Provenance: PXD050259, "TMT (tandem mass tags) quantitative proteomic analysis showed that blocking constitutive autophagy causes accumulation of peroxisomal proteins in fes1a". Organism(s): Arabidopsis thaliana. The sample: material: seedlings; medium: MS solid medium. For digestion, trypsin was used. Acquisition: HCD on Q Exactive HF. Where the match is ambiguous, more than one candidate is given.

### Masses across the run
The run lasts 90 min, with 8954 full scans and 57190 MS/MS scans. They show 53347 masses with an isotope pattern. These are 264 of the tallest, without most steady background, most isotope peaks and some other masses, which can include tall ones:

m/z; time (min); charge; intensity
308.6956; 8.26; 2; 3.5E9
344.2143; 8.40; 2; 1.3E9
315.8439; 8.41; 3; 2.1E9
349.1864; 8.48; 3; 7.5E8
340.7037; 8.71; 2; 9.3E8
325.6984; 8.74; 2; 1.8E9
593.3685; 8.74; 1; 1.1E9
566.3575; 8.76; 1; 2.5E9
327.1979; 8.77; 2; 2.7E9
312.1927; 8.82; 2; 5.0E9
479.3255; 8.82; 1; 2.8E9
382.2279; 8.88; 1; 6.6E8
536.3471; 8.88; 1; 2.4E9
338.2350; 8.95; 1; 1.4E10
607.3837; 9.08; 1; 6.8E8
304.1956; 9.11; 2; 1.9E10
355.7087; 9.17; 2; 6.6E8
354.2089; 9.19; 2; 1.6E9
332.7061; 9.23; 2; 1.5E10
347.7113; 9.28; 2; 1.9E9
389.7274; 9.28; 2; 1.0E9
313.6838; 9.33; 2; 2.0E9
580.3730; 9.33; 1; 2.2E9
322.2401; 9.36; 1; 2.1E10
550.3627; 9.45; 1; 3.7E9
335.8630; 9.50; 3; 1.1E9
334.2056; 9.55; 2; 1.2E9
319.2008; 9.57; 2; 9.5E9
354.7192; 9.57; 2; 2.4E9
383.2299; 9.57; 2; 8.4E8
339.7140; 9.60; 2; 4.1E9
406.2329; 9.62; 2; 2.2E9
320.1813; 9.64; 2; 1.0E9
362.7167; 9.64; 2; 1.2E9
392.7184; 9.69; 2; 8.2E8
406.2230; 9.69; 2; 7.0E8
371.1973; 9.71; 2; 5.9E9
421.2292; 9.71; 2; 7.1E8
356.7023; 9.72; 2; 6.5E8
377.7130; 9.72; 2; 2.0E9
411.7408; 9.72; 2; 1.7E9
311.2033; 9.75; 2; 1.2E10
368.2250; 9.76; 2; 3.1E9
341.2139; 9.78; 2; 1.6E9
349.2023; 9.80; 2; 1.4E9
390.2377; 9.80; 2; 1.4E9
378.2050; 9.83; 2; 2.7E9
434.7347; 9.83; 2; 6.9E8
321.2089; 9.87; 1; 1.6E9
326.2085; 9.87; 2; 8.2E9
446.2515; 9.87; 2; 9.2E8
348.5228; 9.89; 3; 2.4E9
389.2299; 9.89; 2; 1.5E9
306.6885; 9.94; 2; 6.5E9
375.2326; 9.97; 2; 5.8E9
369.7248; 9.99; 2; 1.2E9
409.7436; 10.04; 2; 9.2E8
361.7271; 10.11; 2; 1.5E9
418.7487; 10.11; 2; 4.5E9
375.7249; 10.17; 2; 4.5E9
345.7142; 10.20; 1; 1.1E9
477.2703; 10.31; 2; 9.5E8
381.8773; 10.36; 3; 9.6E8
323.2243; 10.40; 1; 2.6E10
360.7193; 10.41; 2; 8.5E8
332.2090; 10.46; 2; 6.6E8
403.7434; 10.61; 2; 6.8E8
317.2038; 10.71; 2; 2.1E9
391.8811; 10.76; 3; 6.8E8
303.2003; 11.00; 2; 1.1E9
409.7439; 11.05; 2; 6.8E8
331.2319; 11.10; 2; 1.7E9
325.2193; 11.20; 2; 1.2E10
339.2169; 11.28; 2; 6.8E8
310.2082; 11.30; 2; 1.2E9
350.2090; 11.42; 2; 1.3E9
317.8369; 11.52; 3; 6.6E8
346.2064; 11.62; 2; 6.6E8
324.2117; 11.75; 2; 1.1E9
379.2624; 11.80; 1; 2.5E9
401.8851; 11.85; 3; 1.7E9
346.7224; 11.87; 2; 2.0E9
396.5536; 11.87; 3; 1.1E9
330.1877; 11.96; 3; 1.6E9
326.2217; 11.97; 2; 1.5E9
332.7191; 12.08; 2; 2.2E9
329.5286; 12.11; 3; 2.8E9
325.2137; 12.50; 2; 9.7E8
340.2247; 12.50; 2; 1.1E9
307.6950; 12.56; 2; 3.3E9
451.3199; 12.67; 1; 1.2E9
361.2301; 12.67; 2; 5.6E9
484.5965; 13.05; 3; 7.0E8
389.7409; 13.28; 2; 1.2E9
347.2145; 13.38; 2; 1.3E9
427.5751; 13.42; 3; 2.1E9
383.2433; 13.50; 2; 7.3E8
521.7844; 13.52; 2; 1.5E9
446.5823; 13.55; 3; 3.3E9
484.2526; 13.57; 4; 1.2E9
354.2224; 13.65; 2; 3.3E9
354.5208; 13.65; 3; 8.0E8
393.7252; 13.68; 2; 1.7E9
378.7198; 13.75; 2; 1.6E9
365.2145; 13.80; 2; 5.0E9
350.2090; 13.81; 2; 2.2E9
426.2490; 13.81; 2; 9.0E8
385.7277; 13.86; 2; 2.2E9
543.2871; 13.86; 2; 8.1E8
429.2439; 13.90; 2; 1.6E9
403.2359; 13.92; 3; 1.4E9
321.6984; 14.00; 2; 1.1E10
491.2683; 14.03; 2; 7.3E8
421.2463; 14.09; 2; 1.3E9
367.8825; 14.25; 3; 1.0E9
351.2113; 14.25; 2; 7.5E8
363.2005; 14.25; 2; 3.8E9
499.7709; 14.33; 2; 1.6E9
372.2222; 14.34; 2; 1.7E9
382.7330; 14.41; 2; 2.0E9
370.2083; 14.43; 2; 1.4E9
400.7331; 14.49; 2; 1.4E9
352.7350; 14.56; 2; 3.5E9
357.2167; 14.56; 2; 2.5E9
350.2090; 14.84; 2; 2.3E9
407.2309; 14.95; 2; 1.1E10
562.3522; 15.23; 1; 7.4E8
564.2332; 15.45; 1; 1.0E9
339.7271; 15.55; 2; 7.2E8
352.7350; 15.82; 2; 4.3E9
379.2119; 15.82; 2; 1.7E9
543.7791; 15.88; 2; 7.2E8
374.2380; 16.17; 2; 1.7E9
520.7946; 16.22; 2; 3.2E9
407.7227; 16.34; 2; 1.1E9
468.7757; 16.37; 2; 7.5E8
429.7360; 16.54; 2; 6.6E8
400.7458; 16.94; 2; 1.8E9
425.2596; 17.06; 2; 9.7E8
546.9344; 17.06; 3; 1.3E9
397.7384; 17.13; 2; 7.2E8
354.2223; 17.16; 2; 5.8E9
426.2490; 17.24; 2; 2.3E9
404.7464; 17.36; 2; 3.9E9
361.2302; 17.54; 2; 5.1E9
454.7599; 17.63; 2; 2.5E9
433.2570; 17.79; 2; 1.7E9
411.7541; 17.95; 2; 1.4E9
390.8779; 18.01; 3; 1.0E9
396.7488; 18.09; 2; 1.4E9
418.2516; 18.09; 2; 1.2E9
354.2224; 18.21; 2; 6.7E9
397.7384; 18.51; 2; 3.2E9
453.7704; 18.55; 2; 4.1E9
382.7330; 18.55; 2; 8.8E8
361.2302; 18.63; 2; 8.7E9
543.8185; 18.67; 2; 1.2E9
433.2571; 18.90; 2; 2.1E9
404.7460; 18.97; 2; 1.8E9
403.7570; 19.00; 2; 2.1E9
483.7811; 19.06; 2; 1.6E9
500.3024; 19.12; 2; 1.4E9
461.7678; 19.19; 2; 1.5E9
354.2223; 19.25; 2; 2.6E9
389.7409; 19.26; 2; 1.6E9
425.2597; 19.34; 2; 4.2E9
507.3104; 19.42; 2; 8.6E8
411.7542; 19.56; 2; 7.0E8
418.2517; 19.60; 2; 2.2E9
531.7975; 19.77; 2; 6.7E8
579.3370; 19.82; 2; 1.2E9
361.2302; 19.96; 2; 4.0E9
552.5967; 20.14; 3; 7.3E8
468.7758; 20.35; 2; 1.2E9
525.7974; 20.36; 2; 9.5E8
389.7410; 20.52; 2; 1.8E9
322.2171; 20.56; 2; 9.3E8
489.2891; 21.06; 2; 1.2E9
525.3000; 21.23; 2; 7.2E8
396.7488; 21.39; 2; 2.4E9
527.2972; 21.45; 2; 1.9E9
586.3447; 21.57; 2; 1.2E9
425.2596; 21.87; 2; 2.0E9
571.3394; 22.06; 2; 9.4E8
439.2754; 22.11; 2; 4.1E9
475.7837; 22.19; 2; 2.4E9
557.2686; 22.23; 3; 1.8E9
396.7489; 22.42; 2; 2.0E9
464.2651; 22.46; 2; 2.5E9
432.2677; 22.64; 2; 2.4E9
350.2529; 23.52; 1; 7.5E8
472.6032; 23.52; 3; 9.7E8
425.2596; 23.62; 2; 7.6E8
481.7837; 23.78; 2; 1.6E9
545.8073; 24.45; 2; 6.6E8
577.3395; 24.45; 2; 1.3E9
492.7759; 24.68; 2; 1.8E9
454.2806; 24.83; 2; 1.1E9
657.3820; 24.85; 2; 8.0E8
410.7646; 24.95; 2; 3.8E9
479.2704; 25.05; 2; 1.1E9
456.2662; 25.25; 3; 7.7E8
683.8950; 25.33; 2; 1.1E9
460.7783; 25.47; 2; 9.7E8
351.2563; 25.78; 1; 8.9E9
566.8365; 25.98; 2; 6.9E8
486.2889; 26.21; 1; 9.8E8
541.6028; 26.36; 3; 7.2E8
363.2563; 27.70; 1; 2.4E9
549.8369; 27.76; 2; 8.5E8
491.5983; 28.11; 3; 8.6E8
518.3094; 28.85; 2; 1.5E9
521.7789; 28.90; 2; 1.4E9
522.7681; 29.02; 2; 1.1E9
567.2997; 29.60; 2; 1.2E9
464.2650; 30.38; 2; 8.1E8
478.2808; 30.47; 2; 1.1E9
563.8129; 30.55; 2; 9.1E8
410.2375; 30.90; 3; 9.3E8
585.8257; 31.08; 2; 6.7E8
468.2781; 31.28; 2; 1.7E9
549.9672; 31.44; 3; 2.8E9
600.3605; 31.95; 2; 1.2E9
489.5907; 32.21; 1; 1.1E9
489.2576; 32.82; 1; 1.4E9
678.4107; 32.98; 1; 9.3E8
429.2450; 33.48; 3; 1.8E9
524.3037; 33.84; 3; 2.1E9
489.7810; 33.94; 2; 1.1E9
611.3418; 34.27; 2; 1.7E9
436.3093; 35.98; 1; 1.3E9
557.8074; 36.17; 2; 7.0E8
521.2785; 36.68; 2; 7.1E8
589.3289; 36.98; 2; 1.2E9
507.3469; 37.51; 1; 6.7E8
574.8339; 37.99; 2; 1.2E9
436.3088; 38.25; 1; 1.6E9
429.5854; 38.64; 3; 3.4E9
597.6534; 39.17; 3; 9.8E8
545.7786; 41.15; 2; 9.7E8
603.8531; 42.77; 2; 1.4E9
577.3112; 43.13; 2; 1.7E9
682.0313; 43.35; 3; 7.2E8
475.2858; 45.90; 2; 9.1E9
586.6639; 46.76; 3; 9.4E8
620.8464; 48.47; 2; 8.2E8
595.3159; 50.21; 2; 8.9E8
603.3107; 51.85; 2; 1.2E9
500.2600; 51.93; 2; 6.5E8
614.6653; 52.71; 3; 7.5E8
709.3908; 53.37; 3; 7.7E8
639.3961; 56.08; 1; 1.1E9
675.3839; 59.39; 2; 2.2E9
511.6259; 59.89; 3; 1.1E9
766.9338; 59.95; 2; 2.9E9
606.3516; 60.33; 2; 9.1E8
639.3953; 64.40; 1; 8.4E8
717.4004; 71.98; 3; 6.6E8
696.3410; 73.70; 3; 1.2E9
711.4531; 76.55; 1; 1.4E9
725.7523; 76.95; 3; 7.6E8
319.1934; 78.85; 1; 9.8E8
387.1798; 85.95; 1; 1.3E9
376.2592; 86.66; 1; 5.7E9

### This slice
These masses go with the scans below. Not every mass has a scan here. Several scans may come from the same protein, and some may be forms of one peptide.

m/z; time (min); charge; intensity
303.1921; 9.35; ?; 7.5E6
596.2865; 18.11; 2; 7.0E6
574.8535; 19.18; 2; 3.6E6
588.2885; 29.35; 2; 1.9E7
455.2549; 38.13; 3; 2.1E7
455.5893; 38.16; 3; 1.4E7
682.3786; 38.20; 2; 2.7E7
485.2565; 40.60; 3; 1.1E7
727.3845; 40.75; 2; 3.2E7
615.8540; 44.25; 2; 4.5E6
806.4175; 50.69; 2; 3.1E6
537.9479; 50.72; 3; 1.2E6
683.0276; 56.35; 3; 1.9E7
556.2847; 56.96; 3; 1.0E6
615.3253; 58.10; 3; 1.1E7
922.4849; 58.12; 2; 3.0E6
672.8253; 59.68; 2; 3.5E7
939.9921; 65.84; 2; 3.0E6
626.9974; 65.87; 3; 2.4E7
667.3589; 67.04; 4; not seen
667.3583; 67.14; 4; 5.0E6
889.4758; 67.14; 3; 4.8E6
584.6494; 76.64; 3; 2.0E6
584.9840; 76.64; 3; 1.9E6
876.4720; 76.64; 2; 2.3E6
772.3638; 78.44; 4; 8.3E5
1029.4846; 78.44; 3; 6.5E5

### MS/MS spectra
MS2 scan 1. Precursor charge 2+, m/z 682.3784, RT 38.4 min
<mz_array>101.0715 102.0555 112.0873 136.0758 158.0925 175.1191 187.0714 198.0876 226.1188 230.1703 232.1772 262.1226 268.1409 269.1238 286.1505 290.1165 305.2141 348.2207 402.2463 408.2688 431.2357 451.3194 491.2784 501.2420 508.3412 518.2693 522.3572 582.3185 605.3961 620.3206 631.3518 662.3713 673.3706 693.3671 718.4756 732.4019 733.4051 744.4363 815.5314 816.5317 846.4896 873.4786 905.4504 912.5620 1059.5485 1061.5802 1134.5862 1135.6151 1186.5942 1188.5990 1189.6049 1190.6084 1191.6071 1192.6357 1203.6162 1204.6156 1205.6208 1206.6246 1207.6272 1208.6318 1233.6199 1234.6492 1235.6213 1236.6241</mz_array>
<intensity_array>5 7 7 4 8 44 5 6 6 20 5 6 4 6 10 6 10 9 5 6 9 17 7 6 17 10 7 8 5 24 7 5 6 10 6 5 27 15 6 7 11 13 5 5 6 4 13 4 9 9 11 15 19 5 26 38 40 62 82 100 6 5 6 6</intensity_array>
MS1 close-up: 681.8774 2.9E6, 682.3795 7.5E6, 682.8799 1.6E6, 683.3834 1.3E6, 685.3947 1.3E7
Annotation:
- y1+ +R, 175.1191
- y4+ +GAQ, 431.2357
- y5+ +S, 518.2693
- y6+ +I, 631.3518
- y7+ +I, 744.4363
- y8+ +E, 873.4786
- b2+ +(tmtpro)-GE, 491.2784
- b3+ +E, 620.3206
- b4+ +I, 733.4051
- b5+ +I, 846.4896
- b8+ +SGA, 1061.5802
- y1-NH3+, 158.0925
- y2-NH3+, 286.1505
- y5-NH3+, 501.2420
- p-H2O++, 673.3706
- Q immonium, 101.0715
- E immonium, 102.0555
- R-NH3 immonium, 112.0873
- cleaved tag, 305.2141
Top hit: (tmtpro)-GEEIISGAQR
Confidence: confident

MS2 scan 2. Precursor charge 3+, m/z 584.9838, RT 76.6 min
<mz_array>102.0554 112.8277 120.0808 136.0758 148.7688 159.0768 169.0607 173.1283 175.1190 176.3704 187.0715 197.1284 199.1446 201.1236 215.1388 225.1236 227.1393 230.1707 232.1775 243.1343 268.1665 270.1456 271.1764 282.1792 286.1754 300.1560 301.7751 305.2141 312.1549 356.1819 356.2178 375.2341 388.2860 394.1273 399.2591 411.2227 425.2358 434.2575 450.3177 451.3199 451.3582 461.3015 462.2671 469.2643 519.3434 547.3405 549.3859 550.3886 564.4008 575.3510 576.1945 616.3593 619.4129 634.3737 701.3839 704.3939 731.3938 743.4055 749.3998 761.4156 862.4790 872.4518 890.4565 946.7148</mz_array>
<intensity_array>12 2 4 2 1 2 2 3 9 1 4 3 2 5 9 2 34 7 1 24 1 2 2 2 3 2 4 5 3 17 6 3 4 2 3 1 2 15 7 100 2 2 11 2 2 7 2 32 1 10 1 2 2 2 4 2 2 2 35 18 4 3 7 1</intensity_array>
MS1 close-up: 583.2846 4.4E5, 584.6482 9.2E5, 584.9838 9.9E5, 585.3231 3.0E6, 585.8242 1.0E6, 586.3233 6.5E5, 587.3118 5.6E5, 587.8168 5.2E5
Annotation:
- y1+ +R, 175.1190
- y3+ +SI, 375.2341
- y4+ +S, 462.2671
- y5+ +L, 575.3510
- y6+ +E, 704.3939
- y7+ +G, 761.4156
- y8+ +E, 890.4565
- b1+ +(tmtpro)-E, 434.2575
- b2+ +I, 547.3405
- b3+ +S, 634.3737
- b4+ +D, 749.3998
- b5+ +L, 862.4790
- y2-NH3+, 271.1764
- y7-H2O+, 743.4055
- y8-H2O+, 872.4518
- b3-H2O+, 616.3593
- b4-H2O+, 731.3938
- a2+, 519.3434
- internal LEG, 300.1560
- E immonium, 102.0554
- cleaved tag, 305.2141
Top hit: (tmtpro)-EISDLEGELSSIR at M+1
Confidence: confident

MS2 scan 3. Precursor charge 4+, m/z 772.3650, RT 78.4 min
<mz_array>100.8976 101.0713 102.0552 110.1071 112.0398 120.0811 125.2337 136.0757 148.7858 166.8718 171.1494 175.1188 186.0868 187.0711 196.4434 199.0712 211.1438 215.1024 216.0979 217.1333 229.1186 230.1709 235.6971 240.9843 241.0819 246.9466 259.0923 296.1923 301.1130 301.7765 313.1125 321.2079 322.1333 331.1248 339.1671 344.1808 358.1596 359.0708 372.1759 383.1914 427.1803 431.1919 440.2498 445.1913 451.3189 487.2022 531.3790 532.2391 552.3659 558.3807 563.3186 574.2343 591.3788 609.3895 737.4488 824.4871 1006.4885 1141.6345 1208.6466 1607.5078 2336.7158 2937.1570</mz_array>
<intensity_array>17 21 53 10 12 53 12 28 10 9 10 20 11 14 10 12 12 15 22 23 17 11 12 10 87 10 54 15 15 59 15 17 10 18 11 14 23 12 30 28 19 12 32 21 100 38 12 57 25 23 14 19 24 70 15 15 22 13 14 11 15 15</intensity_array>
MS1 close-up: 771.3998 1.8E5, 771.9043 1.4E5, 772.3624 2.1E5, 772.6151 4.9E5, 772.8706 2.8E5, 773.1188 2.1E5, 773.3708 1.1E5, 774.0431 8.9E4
Annotation:
- y1+ +K(tmtpro), 451.3189
- y2+ +T, 552.3659
- y3+ +G, 609.3895
- y5+ +GA, 737.4488
- b2+ +(ac)-SE, 259.0923
- b3+ +L, 372.1759
- b4+ +D, 487.2022
- b5+ +S, 574.2343
- y3-H2O+, 591.3788
- y3-H2O++, 296.1923
- b2-H2O+, 241.0819
- a1+, 102.0552
- a3+, 344.1808
- internal AN, 186.0868
- internal AD, 187.0711
- internal SQ, 216.0979
- internal LD, 229.1186
- internal DAN, 301.1130
- internal DSQ-H2O, 313.1125
- internal DSQ, 331.1248
- internal ELD, 358.1596
- internal AFDP, 431.1919
- internal ELDS, 445.1913
- internal PTAFD, 532.2391
- Q immonium, 101.0713
- F immonium, 120.0811
Top hit: (ac)-SELDSQVPTAFDPFADANAEDSGAGTK(tmtpro)
Confidence: fairly confident

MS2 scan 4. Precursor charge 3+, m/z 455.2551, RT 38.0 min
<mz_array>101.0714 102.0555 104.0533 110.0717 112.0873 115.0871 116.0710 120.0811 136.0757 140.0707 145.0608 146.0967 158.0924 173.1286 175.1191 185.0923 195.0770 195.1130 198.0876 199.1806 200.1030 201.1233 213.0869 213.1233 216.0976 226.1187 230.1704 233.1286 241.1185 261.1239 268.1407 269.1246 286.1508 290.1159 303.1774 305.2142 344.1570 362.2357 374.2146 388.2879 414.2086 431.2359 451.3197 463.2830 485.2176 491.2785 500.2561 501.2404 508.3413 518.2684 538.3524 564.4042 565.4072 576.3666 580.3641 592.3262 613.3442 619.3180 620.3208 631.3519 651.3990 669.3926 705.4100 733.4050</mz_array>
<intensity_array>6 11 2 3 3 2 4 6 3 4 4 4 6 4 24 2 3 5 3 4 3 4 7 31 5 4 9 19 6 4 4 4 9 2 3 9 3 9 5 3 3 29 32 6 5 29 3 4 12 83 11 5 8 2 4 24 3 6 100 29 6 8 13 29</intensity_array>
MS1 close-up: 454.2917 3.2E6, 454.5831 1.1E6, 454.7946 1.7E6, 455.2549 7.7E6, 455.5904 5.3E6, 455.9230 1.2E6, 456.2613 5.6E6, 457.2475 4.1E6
The same neutral mass as scan 1, in a different charge state and at about the same time. Shared peaks include scan 1's b2+, b3+, b4+, y1+, y4+, y5+ and y6+.
Annotation:
- y1+ +R, 175.1191
- y2+ +Q, 303.1774
- y3+ +A, 374.2146
- y4+ +G, 431.2359
- y5+ +S, 518.2684
- y6+ +I, 631.3519
- b1+ +(tmtpro)-G, 362.2357
- b2+ +E, 491.2785
- b3+ +E, 620.3208
- b4+ +I, 733.4050
- y1-NH3+, 158.0924
- y2-NH3+, 286.1508
- y4-NH3+, 414.2086
- y5-H2O+, 500.2561
- y5-NH3+, 501.2404
- y6-H2O+, 613.3442
- a2+, 463.2830
- a3+, 592.3262
- a4+, 705.4100
- internal SG, 145.0608
- internal IS-CO, 173.1286
- internal SGA-H2O, 198.0876
- internal AQ, 200.1030
- internal IS, 201.1233
- internal SGA, 216.0976
- internal SGAQ, 344.1570
- Q immonium, 101.0714
- E immonium, 102.0555
- R-NH3 immonium, 112.0873
- cleaved tag, 305.2142
Top hit: (tmtpro)-GEEIISGAQR
Confidence: confident

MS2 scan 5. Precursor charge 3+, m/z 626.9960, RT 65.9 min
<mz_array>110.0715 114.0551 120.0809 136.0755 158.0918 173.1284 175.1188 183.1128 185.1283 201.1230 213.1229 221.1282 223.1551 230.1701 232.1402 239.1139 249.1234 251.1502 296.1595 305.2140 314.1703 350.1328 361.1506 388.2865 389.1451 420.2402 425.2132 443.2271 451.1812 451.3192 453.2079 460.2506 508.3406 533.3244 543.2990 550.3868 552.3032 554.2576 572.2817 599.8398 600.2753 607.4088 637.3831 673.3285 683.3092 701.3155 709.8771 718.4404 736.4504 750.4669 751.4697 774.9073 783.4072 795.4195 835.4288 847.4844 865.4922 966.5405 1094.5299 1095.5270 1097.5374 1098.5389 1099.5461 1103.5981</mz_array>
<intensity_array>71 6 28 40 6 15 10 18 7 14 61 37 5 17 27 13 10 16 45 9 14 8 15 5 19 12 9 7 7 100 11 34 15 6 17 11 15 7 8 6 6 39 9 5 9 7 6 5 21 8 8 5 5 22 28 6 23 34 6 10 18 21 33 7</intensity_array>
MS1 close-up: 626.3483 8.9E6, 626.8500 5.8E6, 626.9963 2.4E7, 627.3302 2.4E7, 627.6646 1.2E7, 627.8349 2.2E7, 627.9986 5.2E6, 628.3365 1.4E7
Annotation:
- y1+ +K(tmtpro), 451.3192
- y2+ +V, 550.3868
- y3+ +G, 607.4088
- y4+ +E, 736.4504
- y5+ +E, 865.4922
- y6+ +T, 966.5405
- y7+ +H, 1103.5981
- y7++, 552.3032
- y10++ +SDL, 709.8771
- y11++ +F, 783.4072
- b1+ +(ac)-A, 114.0551
- b2+ +V, 213.1229
- b3+ +T, 314.1703
- y4-H2O+, 718.4404
- y5-H2O+, 847.4844
- y7-H2O++, 543.2990
- y8-H2O++, 599.8398
- b3-H2O+, 296.1595
- b4-H2O+, 443.2271
- a2+, 185.1283
- internal VT-CO, 173.1284
- internal VT-H2O, 183.1128
- internal VT, 201.1230
- internal TF-CO, 221.1282
- internal LH-CO, 223.1551
- internal HT, 239.1139
- internal TF, 249.1234
- internal LH, 251.1502
- internal FSD, 350.1328
- internal TFSD, 451.1812
- internal SDLH, 453.2079
- H immonium, 110.0715
- F immonium, 120.0809
- cleaved tag, 305.2140
Top hit: (ac)-AVTFSDLHTEEGVK(tmtpro)
Confidence: confident

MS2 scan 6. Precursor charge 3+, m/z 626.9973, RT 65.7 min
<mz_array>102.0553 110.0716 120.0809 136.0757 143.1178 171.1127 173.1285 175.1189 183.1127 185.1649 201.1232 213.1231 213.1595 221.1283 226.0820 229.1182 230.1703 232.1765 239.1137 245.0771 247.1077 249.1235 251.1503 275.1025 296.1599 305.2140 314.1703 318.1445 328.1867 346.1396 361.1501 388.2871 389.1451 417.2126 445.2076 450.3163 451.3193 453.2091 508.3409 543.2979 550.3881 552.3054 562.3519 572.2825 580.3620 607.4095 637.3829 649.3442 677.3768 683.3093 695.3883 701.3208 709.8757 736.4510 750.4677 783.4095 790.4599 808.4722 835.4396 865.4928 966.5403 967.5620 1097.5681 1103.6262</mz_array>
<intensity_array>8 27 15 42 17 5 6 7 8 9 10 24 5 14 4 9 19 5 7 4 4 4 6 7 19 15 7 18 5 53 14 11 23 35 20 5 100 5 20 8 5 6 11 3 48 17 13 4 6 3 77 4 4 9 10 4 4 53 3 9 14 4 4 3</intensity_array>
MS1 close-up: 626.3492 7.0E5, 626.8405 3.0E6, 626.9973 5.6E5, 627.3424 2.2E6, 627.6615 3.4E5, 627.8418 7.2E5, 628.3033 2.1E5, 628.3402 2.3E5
Same precursor as scan 5 and at about the same time. Shared peaks include that scan's y2+, y3+, y4+, y5+, y6+, y7++, y10++ and y11++.
Annotation:
- y1+ +K(tmtpro), 451.3193
- y2+ +V, 550.3881
- y3+ +G, 607.4095
- y4+ +E, 736.4510
- y5+ +E, 865.4928
- y6+ +T, 966.5403
- y7++ +H, 552.3054
- y10++ +SDL, 709.8757
- y11++ +F, 783.4095
- b2+ +(ac)-AV, 213.1231
- b3+ +T, 314.1703
- y7-H2O++, 543.2979
- b3-H2O+, 296.1599
- internal SDLH, 453.2091
- E immonium, 102.0553
- H immonium, 110.0716
- F immonium, 120.0809
- cleaved tag, 305.2140
Top hit: (ac)-AVTFSDLHTEEGVK(tmtpro)
Confidence: confident

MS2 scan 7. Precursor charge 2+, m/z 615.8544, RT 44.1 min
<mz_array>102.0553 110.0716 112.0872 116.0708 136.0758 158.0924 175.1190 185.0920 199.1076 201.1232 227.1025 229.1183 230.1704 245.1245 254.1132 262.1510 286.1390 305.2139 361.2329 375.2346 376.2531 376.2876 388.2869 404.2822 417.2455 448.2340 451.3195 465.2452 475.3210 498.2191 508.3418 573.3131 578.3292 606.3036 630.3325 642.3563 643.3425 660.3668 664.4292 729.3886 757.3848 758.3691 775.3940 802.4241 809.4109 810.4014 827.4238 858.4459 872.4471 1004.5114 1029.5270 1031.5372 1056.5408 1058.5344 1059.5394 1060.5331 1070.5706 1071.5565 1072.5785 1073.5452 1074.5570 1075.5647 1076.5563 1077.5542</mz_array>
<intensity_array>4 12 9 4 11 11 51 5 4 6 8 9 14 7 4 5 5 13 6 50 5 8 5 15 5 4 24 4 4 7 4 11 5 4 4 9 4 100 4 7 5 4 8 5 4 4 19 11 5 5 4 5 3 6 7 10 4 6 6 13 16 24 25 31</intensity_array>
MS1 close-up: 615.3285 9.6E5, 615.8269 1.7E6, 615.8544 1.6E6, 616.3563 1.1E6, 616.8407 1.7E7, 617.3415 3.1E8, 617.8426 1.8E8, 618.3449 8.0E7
Annotation:
- y1+ +R, 175.1190
- y3+ +LE, 417.2455
- y5+ +PE, 643.3425
- y7+ +PS, 827.4238
- b1+ +(tmtpro)-V, 404.2822
- y1-NH3+, 158.0924
- y7-H2O+, 809.4109
- y7-NH3+, 810.4014
- a1+, 376.2876
- E immonium, 102.0553
- R-NH3 immonium, 112.0872
- cleaved tag, 305.2139
Top hit: (tmtpro)-VPSPELER
Confidence: fairly confident

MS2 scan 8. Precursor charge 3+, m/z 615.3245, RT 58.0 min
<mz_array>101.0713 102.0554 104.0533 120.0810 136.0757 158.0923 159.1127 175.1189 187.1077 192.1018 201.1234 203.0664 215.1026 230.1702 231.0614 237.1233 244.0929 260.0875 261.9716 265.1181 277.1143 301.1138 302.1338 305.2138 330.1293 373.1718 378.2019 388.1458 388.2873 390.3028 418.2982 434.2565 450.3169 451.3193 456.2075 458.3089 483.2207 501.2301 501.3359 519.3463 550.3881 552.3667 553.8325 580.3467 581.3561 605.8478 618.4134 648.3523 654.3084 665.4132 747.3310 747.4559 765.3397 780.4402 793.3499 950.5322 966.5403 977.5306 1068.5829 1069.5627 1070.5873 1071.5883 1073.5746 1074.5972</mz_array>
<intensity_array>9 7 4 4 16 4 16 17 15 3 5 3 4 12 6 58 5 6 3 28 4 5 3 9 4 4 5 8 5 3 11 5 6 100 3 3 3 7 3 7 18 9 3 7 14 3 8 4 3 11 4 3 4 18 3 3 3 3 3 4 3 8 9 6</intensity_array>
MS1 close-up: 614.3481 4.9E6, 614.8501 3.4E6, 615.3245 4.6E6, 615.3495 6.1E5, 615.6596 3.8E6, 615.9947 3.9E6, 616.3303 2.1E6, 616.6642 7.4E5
Annotation:
- y1+ +K(tmtpro), 451.3193
- y2+ +V, 550.3881
- y3+ +D, 665.4132
- y4+ +D, 780.4402
- y6+ +SV, 966.5403
- b2+ +TY, 265.1181
- b3+ +I, 378.2019
- b7+, 765.3397
- b7-H2O+, 747.3310
- a2+, 237.1233
- internal SV-CO, 159.1127
- internal SV, 187.1077
- internal IS, 201.1234
- internal DD-CO, 203.0664
- internal VD, 215.1026
- internal DD, 231.0614
- internal DQ, 244.0929
- internal SGD, 260.0875
- internal GDQ, 301.1138
- internal SVD, 302.1338
- internal VDD, 330.1293
- internal ISGD, 373.1718
- internal SGDQ, 388.1458
- Q immonium, 101.0713
- Y immonium, 136.0757
- cleaved tag, 305.2138
Top hit: TYISGDQLSVDDVK(tmtpro)
Confidence: confident

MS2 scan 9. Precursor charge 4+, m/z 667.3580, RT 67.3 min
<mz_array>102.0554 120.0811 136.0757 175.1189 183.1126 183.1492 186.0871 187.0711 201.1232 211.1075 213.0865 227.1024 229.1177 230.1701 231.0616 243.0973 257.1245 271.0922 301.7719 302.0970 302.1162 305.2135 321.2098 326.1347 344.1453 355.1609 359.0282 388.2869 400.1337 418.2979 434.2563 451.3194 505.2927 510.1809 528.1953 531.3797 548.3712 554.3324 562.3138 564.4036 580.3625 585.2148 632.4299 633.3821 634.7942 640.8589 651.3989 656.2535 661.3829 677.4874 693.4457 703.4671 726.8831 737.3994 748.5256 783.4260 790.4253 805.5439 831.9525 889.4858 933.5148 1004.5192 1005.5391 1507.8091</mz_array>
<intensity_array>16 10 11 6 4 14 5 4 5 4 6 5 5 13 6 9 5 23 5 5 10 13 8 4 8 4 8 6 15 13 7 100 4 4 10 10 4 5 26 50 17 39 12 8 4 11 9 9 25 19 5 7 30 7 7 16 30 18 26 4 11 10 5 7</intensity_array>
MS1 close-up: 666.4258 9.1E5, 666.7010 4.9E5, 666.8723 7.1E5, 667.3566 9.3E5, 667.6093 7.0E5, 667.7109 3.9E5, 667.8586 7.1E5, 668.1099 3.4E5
Annotation:
- y1+ +K(tmtpro), 451.3194
- y8++, 640.8589
- y10++ +GD, 726.8831
- y11++ +L, 783.4260
- y12++ +P, 831.9525
- b1+ +(tmtpro)-E, 434.2563
- b2+ +A, 505.2927
- b3+ +G, 562.3138
- b4+ +V, 661.3829
- b5+ +E, 790.4253
- b6+ +V, 889.4858
- b7+ +D, 1004.5192
- internal EVD-H2O, 326.1347
- internal EVD, 344.1453
- E immonium, 102.0554
- cleaved tag, 305.2135
Top hit: (tmtpro)-EAGVEVDPLGDLNTESERK(tmtpro)
Confidence: confident

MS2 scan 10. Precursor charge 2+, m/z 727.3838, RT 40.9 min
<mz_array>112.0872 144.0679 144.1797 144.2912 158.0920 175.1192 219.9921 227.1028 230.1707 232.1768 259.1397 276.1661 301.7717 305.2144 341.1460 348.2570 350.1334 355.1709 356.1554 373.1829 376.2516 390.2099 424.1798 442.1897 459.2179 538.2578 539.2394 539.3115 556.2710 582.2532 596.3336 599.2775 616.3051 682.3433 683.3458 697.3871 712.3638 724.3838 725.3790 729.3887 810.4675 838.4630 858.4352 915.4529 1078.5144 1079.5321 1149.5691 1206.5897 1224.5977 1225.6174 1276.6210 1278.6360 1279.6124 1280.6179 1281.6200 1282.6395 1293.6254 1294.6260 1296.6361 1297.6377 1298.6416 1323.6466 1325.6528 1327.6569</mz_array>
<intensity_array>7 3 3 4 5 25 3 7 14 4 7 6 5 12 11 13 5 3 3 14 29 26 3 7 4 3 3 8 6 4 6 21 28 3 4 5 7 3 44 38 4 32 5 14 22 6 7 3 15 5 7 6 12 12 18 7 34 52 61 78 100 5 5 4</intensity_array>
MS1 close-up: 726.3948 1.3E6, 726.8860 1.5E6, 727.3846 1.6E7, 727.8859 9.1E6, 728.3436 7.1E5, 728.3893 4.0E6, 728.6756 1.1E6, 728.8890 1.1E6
Annotation:
- y1+ +R, 175.1192
- y2+ +T, 276.1661
- y3+ +N, 390.2099
- y5+ +PE, 616.3051
- y6+ +L, 729.3887
- y7+ +E, 858.4352
- y8+ +G, 915.4529
- y9+ +Y, 1078.5144
- b1+ +(tmtpro)-A, 376.2516
- b2+ +Y, 539.3115
- b3+ +G, 596.3336
- b4+ +E, 725.3790
- b5+ +L, 838.4630
- y1-NH3+, 158.0920
- y2-NH3+, 259.1397
- y3-NH3+, 373.1829
- y5-NH3+, 599.2775
- y6-NH3+, 712.3638
- a1+, 348.2570
- a4+, 697.3871
- a5+, 810.4675
- internal PEN, 341.1460
- internal YGE, 350.1334
- internal PENT, 442.1897
- R-NH3 immonium, 112.0872
- cleaved tag, 305.2144
Top hit: (tmtpro)-AYGELPENTR
Confidence: confident

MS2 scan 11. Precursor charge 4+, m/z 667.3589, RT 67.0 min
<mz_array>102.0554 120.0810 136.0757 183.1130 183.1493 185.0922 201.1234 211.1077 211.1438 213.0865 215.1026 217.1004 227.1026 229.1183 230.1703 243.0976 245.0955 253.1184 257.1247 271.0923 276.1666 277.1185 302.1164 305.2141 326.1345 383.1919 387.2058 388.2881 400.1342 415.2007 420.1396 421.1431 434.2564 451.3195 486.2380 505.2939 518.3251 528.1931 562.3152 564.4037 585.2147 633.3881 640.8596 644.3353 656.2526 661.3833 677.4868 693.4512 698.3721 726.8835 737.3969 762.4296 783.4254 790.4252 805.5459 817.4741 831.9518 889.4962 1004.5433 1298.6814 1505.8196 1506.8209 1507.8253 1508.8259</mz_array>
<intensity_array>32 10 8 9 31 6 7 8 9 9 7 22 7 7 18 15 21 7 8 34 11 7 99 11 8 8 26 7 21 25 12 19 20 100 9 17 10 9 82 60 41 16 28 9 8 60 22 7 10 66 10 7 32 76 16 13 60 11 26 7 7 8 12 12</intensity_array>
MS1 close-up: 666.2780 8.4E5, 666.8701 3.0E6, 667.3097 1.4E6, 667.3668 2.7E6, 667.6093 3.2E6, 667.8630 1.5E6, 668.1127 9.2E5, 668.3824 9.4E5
Same precursor as scan 9 and at about the same time. The peaks in common include that scan's b4+, b5+, b6+, y1+, y8++, y10++, y11++ and y12++.
Annotation:
- y1+ +K(tmtpro), 451.3195
- y8++, 640.8596
- y9++ +D, 698.3721
- y10++ +G, 726.8835
- y11++ +L, 783.4254
- y12++ +P, 831.9518
- b1+ +(tmtpro)-E, 434.2564
- b2+ +A, 505.2939
- b3+ +G, 562.3152
- b4+ +V, 661.3833
- b5+ +E, 790.4252
- b6+ +V, 889.4962
- a4+, 633.3881
- a5+, 762.4296
- internal PL-CO, 183.1493
- internal DP-CO, 185.0922
- internal VE-CO, 201.1234
- internal VE-H2O, 211.1077
- internal PL, 211.1438
- internal DP, 213.0865
- internal VD, 215.1026
- internal VE, 229.1183
- internal DPLG, 383.1919
- E immonium, 102.0554
- cleaved tag, 305.2141
Top hit: (tmtpro)-EAGVEVDPLGDLNTESERK(tmtpro)
Confidence: confident

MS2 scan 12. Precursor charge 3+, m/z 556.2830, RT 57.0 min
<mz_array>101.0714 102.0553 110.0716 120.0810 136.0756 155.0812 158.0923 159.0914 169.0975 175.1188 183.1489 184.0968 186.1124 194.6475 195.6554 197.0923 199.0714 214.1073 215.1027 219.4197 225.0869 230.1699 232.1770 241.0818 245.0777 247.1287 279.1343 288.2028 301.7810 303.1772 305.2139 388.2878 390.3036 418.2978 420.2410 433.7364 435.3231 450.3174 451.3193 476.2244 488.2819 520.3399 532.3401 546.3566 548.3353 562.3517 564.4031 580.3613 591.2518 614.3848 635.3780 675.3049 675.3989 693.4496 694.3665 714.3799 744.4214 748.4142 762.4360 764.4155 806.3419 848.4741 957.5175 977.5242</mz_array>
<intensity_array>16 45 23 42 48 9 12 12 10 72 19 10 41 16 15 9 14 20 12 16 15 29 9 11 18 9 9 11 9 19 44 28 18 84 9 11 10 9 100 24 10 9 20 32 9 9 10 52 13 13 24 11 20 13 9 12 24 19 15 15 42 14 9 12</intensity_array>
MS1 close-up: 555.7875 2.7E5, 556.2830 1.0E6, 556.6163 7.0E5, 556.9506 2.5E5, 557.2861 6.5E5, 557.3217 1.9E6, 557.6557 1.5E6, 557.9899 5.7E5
Annotation:
- y1+ +R, 175.1188
- y3+ +WD, 476.2244
- y4+ +D, 591.2518
- y6+ +SQ, 806.3419
- b1+ +(tmtpro)-I, 418.2978
- b2+ +Q, 546.3566
- b3+ +E, 675.3989
- b4+ +S, 762.4360
- y1-NH3+, 158.0923
- b4-H2O+, 744.4214
- a1+, 390.3036
- Q immonium, 101.0714
- E immonium, 102.0553
- W immonium, 159.0914
- cleaved tag, 305.2139
Top hit: (tmtpro)-IQESVSQDWDR
Confidence: confident

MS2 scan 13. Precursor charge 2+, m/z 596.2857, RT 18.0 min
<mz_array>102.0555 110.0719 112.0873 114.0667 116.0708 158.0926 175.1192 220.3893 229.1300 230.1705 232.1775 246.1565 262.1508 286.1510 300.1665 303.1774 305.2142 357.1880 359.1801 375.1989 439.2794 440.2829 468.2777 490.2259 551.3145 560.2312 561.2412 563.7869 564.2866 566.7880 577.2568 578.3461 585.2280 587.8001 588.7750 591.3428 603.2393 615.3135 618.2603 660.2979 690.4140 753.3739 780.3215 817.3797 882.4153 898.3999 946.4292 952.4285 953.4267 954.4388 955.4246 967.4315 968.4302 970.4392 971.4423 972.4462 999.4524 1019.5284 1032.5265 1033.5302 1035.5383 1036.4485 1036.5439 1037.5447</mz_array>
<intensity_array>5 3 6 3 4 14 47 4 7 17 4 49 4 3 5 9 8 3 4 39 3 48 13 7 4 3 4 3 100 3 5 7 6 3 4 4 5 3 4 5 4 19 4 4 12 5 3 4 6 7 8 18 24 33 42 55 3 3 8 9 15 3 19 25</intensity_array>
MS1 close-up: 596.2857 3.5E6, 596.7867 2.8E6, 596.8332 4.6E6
Annotation:
- y1+ +R, 175.1192
- y2+ +A, 246.1565
- y3+ +E, 375.1989
- y4+ +D, 490.2259
- y5+ +S, 577.2568
- b1+ +(tmtpro)-Y, 468.2777
- b2+ +M(ox), 615.3135
- b4+ +SD, 817.3797
- y1-NH3+, 158.0926
- y2-NH3+, 229.1300
- y3-H2O+, 357.1880
- y5-NH3+, 560.2312
- y6-CH4SO+, 660.2979
- b2-CH4SO+, 551.3145
- b4-CH4SO+, 753.3739
- b5-CH4SO+, 882.4153
- a1+, 440.2829
- p-CH4SO++, 564.2866
- E immonium, 102.0555
- R-NH3 immonium, 112.0873
- cleaved tag, 305.2142
Top hit: (tmtpro)-YM(ox)SDEAR
Confidence: confident

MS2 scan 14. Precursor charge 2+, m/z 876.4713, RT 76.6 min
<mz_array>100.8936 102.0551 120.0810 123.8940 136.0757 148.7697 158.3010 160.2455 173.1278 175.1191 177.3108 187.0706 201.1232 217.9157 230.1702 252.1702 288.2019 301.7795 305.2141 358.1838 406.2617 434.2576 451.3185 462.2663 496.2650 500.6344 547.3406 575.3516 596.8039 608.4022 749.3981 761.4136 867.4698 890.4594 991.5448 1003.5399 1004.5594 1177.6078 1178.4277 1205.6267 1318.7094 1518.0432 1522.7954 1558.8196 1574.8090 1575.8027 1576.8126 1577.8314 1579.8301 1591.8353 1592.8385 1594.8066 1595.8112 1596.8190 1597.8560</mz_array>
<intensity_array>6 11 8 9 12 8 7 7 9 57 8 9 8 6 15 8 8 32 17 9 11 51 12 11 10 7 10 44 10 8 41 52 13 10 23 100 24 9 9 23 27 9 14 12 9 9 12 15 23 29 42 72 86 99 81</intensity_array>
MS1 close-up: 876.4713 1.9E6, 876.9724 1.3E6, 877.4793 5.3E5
Annotation:
- y1+ +R, 175.1191
- y2+ +I, 288.2019
- y4+ +SS, 462.2663
- y5+ +L, 575.3516
- y7+ +GE, 761.4136
- y8+ +E, 890.4594
- y9+ +L, 1003.5399
- y12+ +ISD, 1318.7094
- b1+ +(tmtpro)-E, 434.2576
- b2+ +I, 547.3406
- b4+ +SD, 749.3981
- b6+ +LE, 991.5448
- b8+ +GE, 1177.6078
- b12+, 1577.8314
- a1+, 406.2617
- p-H2O++, 867.4698
- E immonium, 102.0551
- cleaved tag, 305.2141
Top hit: (tmtpro)-EISDLEGELSSIR
Confidence: confident

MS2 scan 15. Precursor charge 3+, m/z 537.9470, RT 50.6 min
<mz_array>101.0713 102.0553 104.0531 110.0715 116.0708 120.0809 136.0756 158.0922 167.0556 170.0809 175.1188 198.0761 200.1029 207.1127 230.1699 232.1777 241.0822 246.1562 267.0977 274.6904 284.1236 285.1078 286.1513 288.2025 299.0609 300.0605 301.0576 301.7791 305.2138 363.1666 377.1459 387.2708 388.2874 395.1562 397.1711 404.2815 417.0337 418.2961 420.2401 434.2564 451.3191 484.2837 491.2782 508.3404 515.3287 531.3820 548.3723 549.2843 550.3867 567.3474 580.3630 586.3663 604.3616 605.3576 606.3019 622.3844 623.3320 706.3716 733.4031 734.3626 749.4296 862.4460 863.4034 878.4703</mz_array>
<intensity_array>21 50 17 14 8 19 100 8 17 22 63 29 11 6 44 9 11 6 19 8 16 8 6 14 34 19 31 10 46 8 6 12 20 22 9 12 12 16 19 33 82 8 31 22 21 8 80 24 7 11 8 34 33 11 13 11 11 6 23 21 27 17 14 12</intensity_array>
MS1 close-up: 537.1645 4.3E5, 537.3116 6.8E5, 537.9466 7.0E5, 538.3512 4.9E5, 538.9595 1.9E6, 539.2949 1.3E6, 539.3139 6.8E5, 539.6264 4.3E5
Annotation:
- y1+ +R, 175.1188
- y2+ +L, 288.2025
- y3+ +V, 387.2708
- y4+ +Q, 515.3287
- y5+ +A, 586.3663
- y6+ +Y, 749.4296
- y7+ +E, 878.4703
- b1+ +(tmtpro)-E, 434.2564
- b2+ +D, 549.2843
- b3+ +G, 606.3019
- b4+ +Q, 734.3626
- b5+ +E, 863.4034
- y1-NH3+, 158.0922
- a4+, 706.3716
- internal YAQ, 363.1666
- Q immonium, 101.0713
- E immonium, 102.0553
- Y immonium, 136.0756
- cleaved tag, 305.2138
Top hit: (tmtpro)-EDGQEYAQVLR
Confidence: confident

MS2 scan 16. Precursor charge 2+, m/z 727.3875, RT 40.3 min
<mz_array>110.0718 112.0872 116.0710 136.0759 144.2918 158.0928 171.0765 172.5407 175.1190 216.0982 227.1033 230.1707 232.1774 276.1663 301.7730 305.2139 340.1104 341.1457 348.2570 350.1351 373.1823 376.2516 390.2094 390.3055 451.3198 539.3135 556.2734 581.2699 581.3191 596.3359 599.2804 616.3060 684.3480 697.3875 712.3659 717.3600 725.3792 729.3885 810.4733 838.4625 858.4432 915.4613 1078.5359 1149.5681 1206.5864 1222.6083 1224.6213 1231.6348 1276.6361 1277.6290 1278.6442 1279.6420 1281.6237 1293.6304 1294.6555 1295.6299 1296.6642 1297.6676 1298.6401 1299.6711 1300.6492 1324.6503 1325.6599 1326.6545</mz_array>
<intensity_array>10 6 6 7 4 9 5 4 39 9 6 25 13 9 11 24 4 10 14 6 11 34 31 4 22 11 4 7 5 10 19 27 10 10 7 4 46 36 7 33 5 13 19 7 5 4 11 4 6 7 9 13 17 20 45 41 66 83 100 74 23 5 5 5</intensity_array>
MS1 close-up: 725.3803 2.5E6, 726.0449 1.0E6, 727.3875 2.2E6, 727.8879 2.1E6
Same precursor as scan 10. Recurring here: scan 10's b4+, b5+, y1+, y2+, y3+, y5+, y6+ and y8+.
Annotation:
- y1+ +R, 175.1190
- y2+ +T, 276.1663
- y3+ +N, 390.2094
- y5+ +PE, 616.3060
- y6+ +L, 729.3885
- y8+ +GE, 915.4613
- b1+ +(tmtpro)-A, 376.2516
- b2+ +Y, 539.3135
- b3+ +G, 596.3359
- b4+ +E, 725.3792
- b5+ +L, 838.4625
- b9+, 1279.6420
- y1-NH3+, 158.0928
- y3-NH3+, 373.1823
- y5-NH3+, 599.2804
- y6-NH3+, 712.3659
- a1+, 348.2570
- a4+, 697.3875
- a5+, 810.4733
- internal PEN, 341.1457
- internal YGE, 350.1351
- R-NH3 immonium, 112.0872
- Y immonium, 136.0759
- cleaved tag, 305.2139
Top hit: (tmtpro)-AYGELPENTR
Confidence: confident

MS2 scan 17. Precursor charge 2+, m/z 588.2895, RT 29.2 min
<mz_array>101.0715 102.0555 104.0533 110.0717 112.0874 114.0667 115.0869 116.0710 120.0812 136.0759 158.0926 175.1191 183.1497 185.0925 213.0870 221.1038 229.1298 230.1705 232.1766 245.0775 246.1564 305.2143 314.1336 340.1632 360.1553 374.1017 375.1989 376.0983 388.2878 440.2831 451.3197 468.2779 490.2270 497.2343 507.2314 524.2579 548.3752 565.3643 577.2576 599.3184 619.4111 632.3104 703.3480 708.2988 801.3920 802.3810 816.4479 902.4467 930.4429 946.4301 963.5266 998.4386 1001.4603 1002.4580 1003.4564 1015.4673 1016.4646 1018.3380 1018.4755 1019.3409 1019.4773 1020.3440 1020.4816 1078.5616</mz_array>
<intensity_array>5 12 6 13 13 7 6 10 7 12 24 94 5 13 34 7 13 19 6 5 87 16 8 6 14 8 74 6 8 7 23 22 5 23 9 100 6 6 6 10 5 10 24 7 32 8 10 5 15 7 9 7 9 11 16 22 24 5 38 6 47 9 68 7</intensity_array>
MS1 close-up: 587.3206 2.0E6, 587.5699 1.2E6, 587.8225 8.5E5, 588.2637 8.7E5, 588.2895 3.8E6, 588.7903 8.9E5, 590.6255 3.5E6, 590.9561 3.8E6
Against scan 13, the neutral mass is about 15.99 Da lighter. Shared peaks include scan 13's b1+, y1+, y2+, y3+, y4+ and y5+. Moved by the same mass: scan 13's b2+ to 599.3184.
Annotation:
- y1+ +R, 175.1191
- y2+ +A, 246.1564
- y3+ +E, 375.1989
- y4+ +D, 490.2270
- y5+ +S, 577.2576
- y6+ +M, 708.2988
- b1+ +(tmtpro)-Y, 468.2779
- b2+ +M, 599.3184
- b6+, 1001.4603
- y1-NH3+, 158.0926
- y2-NH3+, 229.1298
- a1+, 440.2831
- E immonium, 102.0555
- M immonium, 104.0533
- R-NH3 immonium, 112.0874
- Y immonium, 136.0759
- cleaved tag, 305.2143
- b6+ 13C, 1002.4580
Top hit: (tmtpro)-YMSDEAR
Confidence: confident

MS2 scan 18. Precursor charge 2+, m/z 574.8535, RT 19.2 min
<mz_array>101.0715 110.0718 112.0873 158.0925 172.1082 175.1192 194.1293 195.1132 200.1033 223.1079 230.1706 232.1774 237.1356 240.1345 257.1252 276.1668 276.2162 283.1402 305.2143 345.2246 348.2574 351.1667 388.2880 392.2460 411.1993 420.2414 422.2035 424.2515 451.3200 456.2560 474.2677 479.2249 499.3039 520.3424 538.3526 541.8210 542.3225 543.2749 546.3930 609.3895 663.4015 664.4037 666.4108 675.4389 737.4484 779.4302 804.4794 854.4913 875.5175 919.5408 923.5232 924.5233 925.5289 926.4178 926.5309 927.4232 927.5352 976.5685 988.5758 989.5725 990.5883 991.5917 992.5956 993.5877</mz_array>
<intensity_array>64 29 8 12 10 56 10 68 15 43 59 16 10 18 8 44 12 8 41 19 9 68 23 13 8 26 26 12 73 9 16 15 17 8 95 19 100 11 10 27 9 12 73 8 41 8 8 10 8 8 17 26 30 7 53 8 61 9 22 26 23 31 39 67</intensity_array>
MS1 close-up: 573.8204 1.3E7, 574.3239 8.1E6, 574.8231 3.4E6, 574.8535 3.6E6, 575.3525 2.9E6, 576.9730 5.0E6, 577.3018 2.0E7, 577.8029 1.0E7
Annotation:
- y1+ +R, 175.1192
- y3+ +AV, 345.2246
- y4+ +E, 474.2677
- b2+ +K(tmtpro)L, 546.3930
- b3+ +E, 675.4389
- b4+ +E, 804.4794
- b5+ +A, 875.5175
- y1-NH3+, 158.0925
- y4-H2O+, 456.2560
- R-NH3 immonium, 112.0873
- cleaved tag, 305.2143
Top hit: K(tmtpro)LEEAVR
Confidence: tentative
Alternative assignments: K(tmtpro)IEEAVR (doubtful)
I/L variants: identical fragment masses.

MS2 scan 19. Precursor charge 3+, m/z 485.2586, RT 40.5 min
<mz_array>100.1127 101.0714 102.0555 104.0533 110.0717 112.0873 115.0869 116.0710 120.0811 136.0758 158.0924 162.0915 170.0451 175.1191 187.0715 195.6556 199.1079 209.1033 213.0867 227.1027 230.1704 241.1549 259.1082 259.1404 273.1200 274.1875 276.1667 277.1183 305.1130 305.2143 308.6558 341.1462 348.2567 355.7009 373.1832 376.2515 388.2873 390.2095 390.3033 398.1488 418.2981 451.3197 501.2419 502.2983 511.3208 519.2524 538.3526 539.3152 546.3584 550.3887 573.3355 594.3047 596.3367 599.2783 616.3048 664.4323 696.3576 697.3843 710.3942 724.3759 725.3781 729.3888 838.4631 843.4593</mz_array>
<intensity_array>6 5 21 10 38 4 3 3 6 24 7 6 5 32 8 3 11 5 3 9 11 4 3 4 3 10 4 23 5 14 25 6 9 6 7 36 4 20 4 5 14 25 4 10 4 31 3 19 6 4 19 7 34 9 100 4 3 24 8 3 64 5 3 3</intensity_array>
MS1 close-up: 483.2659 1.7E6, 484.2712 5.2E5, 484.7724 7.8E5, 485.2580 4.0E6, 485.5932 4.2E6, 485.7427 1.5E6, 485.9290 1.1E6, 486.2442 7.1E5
The same neutral mass as scan 10, at another charge and at about the same time. Shared peaks include scan 10's b3+, b4+, b5+, y1+, y2+, y3+, y5+ and y6+.
Annotation:
- y1+ +R, 175.1191
- y2+ +T, 276.1667
- y3+ +N, 390.2095
- y4+ +E, 519.2524
- y5+ +P, 616.3048
- y5++, 308.6558
- y6+ +L, 729.3888
- b1+ +(tmtpro)-A, 376.2515
- b2+ +Y, 539.3152
- b3+ +G, 596.3367
- b4+ +E, 725.3781
- b5+ +L, 838.4631
- y1-NH3+, 158.0924
- y2-NH3+, 259.1404
- y3-NH3+, 373.1832
- y4-H2O+, 501.2419
- y5-NH3+, 599.2783
- a1+, 348.2567
- a2+, 511.3208
- a4+, 697.3843
- internal GE, 187.0715
- internal PE-CO, 199.1079
- internal PE, 227.1027
- internal PEN, 341.1462
- E immonium, 102.0555
- R-NH3 immonium, 112.0873
- Y immonium, 136.0758
- cleaved tag, 305.2143
Top hit: (tmtpro)-AYGELPENTR
Confidence: confident

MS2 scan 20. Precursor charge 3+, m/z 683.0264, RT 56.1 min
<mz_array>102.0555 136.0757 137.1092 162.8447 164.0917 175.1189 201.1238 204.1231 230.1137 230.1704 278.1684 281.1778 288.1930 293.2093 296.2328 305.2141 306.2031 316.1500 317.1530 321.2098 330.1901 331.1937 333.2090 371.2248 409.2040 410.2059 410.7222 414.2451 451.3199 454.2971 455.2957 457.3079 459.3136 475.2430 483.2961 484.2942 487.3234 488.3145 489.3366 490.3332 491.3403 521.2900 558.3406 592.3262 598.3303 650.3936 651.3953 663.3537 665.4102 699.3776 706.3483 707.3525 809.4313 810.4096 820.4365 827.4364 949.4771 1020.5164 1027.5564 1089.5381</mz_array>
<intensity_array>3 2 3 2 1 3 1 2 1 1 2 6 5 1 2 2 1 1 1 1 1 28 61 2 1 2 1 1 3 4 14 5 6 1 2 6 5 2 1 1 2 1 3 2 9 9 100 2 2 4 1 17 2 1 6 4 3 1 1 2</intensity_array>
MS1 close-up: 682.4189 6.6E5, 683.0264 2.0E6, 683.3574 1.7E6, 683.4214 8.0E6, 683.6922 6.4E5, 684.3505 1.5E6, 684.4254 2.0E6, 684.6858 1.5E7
Annotation:
- y1+ +R, 175.1189
- y4+ +PAA, 414.2451
- y6+ +PS, 598.3303
- y7+ +T, 699.3776
- y8+ +Q, 827.4364
- y10+ +SL, 1027.5564
- b2+ +(tmtpro)-SE, 521.2900
- b3+ +A, 592.3262
- b4+ +D, 707.3525
- b5+ +I, 820.4365
- b6+ +E, 949.4771
- b7+ +A, 1020.5164
- y8-H2O+, 809.4313
- y8-NH3+, 810.4096
- b8-H2O+, 1089.5381
- E immonium, 102.0555
- cleaved tag, 305.2141
Top hit: (tmtpro)-SEADIEASLQTPSPAAR
Confidence: confident

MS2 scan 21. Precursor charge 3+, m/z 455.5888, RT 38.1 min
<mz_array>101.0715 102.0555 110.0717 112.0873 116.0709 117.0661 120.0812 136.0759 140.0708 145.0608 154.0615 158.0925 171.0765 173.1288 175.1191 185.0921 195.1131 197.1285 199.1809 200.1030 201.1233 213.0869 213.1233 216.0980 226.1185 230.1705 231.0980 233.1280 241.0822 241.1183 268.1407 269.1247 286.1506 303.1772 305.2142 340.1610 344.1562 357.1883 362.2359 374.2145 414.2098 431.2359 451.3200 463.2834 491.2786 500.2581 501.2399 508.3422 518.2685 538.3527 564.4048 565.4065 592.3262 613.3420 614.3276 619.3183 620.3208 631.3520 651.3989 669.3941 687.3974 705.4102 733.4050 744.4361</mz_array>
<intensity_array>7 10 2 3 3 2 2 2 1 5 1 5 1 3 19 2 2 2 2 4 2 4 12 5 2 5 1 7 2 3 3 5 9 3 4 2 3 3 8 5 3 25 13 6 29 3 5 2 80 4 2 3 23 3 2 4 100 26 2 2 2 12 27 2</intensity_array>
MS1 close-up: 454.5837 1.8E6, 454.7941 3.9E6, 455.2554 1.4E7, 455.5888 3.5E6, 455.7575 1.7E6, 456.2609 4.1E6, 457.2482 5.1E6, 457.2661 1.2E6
Annotation:
- y1+ +R, 175.1191
- y2+ +Q, 303.1772
- y3+ +A, 374.2145
- y4+ +G, 431.2359
- y5+ +S, 518.2685
- y6+ +I, 631.3520
- y7+ +I, 744.4361
- b1+ +(tmtpro)-G, 362.2359
- b2+ +E, 491.2786
- b3+ +E, 620.3208
- b4+ +I, 733.4050
- y1-NH3+, 158.0925
- y2-NH3+, 286.1506
- y3-NH3+, 357.1883
- y4-NH3+, 414.2098
- y5-H2O+, 500.2581
- y5-NH3+, 501.2399
- y6-H2O+, 613.3420
- y6-NH3+, 614.3276
- a2+, 463.2834
- a3+, 592.3262
- a4+, 705.4102
- internal SG-CO, 117.0661
- internal SG, 145.0608
- internal IS-CO, 173.1288
- internal AQ, 200.1030
- internal IS, 201.1233
- internal SGA, 216.0980
- internal SGAQ, 344.1562
- Q immonium, 101.0715
- E immonium, 102.0555
- R-NH3 immonium, 112.0873
- cleaved tag, 305.2142
Top hit: (tmtpro)-GEEIISGAQR at M+1
Confidence: confident

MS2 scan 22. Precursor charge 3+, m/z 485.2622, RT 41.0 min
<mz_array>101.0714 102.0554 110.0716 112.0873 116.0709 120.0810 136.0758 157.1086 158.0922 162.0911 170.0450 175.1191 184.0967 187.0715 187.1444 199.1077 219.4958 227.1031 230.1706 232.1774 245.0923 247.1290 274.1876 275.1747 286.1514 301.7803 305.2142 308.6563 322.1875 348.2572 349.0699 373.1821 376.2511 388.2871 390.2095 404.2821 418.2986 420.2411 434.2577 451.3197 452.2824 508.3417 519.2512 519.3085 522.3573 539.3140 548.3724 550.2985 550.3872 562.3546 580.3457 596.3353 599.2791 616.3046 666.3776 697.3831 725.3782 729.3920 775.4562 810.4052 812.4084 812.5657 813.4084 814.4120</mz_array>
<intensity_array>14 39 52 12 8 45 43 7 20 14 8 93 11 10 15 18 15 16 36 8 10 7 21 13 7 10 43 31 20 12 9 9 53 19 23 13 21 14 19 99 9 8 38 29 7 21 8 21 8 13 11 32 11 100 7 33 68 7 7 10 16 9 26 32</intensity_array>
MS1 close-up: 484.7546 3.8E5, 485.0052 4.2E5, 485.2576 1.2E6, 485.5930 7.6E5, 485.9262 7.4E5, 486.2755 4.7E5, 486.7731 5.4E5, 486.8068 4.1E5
The same neutral mass as scan 16, in a different charge state. Shared peaks include scan 16's b1+, b2+, b3+, b4+, y1+, y3+, y5+ and y6+.
Annotation:
- y1+ +R, 175.1191
- y3+ +NT, 390.2095
- y4+ +E, 519.2512
- y5+ +P, 616.3046
- y5++, 308.6563
- y6+ +L, 729.3920
- b1+ +(tmtpro)-A, 376.2511
- b2+ +Y, 539.3140
- b3+ +G, 596.3353
- b4+ +E, 725.3782
- y1-H2O+, 157.1086
- y1-NH3+, 158.0922
- y3-NH3+, 373.1821
- y5-NH3+, 599.2791
- a1+, 348.2572
- a4+, 697.3831
- E immonium, 102.0554
- R-NH3 immonium, 112.0873
- Y immonium, 136.0758
- cleaved tag, 305.2142
Top hit: (tmtpro)-AYGELPENTR
Confidence: fairly confident

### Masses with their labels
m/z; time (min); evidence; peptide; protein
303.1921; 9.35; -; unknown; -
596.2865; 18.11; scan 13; (tmtpro)-YM(ox)SDEAR; MXH1.2
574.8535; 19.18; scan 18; K(tmtpro)LEEAVR (uncertain); At5g19510 (or a close relative), if the peptide is right
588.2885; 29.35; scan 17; (tmtpro)-YMSDEAR; MXH1.2
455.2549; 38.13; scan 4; (tmtpro)-GEEIISGAQR; IBI1
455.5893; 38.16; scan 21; (tmtpro)-GEEIISGAQR at M+1; IBI1
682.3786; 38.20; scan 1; (tmtpro)-GEEIISGAQR; IBI1
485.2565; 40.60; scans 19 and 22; (tmtpro)-AYGELPENTR; MXH1.2
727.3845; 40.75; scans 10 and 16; (tmtpro)-AYGELPENTR; MXH1.2
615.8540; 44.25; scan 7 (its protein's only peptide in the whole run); (tmtpro)-VPSPELER; POT13 (rests on one peptide)
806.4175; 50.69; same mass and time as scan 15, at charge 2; (tmtpro)-EDGQEYAQVLR; MXH1.2
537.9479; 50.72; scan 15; (tmtpro)-EDGQEYAQVLR; MXH1.2
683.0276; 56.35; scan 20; (tmtpro)-SEADIEASLQTPSPAAR; IBI1
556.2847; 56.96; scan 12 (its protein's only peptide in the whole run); (tmtpro)-IQESVSQDWDR; MBD5 (rests on one peptide)
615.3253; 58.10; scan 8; TYISGDQLSVDDVK(tmtpro); At5g19510 (or a close relative)
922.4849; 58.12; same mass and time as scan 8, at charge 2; TYISGDQLSVDDVK(tmtpro); At5g19510 (or a close relative)
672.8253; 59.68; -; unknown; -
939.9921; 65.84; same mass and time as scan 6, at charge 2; (ac)-AVTFSDLHTEEGVK(tmtpro); At5g19510
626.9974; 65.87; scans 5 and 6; (ac)-AVTFSDLHTEEGVK(tmtpro); At5g19510
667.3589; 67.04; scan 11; (tmtpro)-EAGVEVDPLGDLNTESERK(tmtpro); IBI1
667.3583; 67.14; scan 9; (tmtpro)-EAGVEVDPLGDLNTESERK(tmtpro); IBI1
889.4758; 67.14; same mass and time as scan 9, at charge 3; (tmtpro)-EAGVEVDPLGDLNTESERK(tmtpro); IBI1
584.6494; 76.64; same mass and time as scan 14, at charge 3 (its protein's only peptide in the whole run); (tmtpro)-EISDLEGELSSIR; EXO84B (rests on one peptide)
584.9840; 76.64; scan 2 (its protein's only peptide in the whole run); (tmtpro)-EISDLEGELSSIR at M+1; EXO84B (rests on one peptide)
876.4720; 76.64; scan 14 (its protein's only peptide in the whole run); (tmtpro)-EISDLEGELSSIR; EXO84B (rests on one peptide)
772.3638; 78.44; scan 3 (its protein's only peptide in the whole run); (ac)-SELDSQVPTAFDPFADANAEDSGAGTK(tmtpro); At4g27130 (rests on one peptide)
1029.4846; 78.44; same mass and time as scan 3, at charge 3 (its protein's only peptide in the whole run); (ac)-SELDSQVPTAFDPFADANAEDSGAGTK(tmtpro); At4g27130 (rests on one peptide)

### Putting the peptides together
- Scans 1, 4, 9, 11, 20 and 21: 3 peptides of Aspartate--tRNA ligase 2, cytoplasmic (IBI1, Q9M084). These scans cover residues 214-230, 414-432 and 479-488 of its 558 residues.
- Scans 5, 6 and 8: 2 peptides of Elongation factor 1-beta 2 (At5g19510, Q9SCX3). These scans cover residues 2-15 and 25-38 of its 224 residues. 1 of the peptides could also come from a close relative. Scan 18 may belong here too.
- Scans 10, 13, 15, 16, 17, 19 and 22: 3 peptides of Eukaryotic translation initiation factor 4C (MXH1.2, F4K1D3). These scans cover residues 30-40, 95-101 and 105-114 of its 150 residues.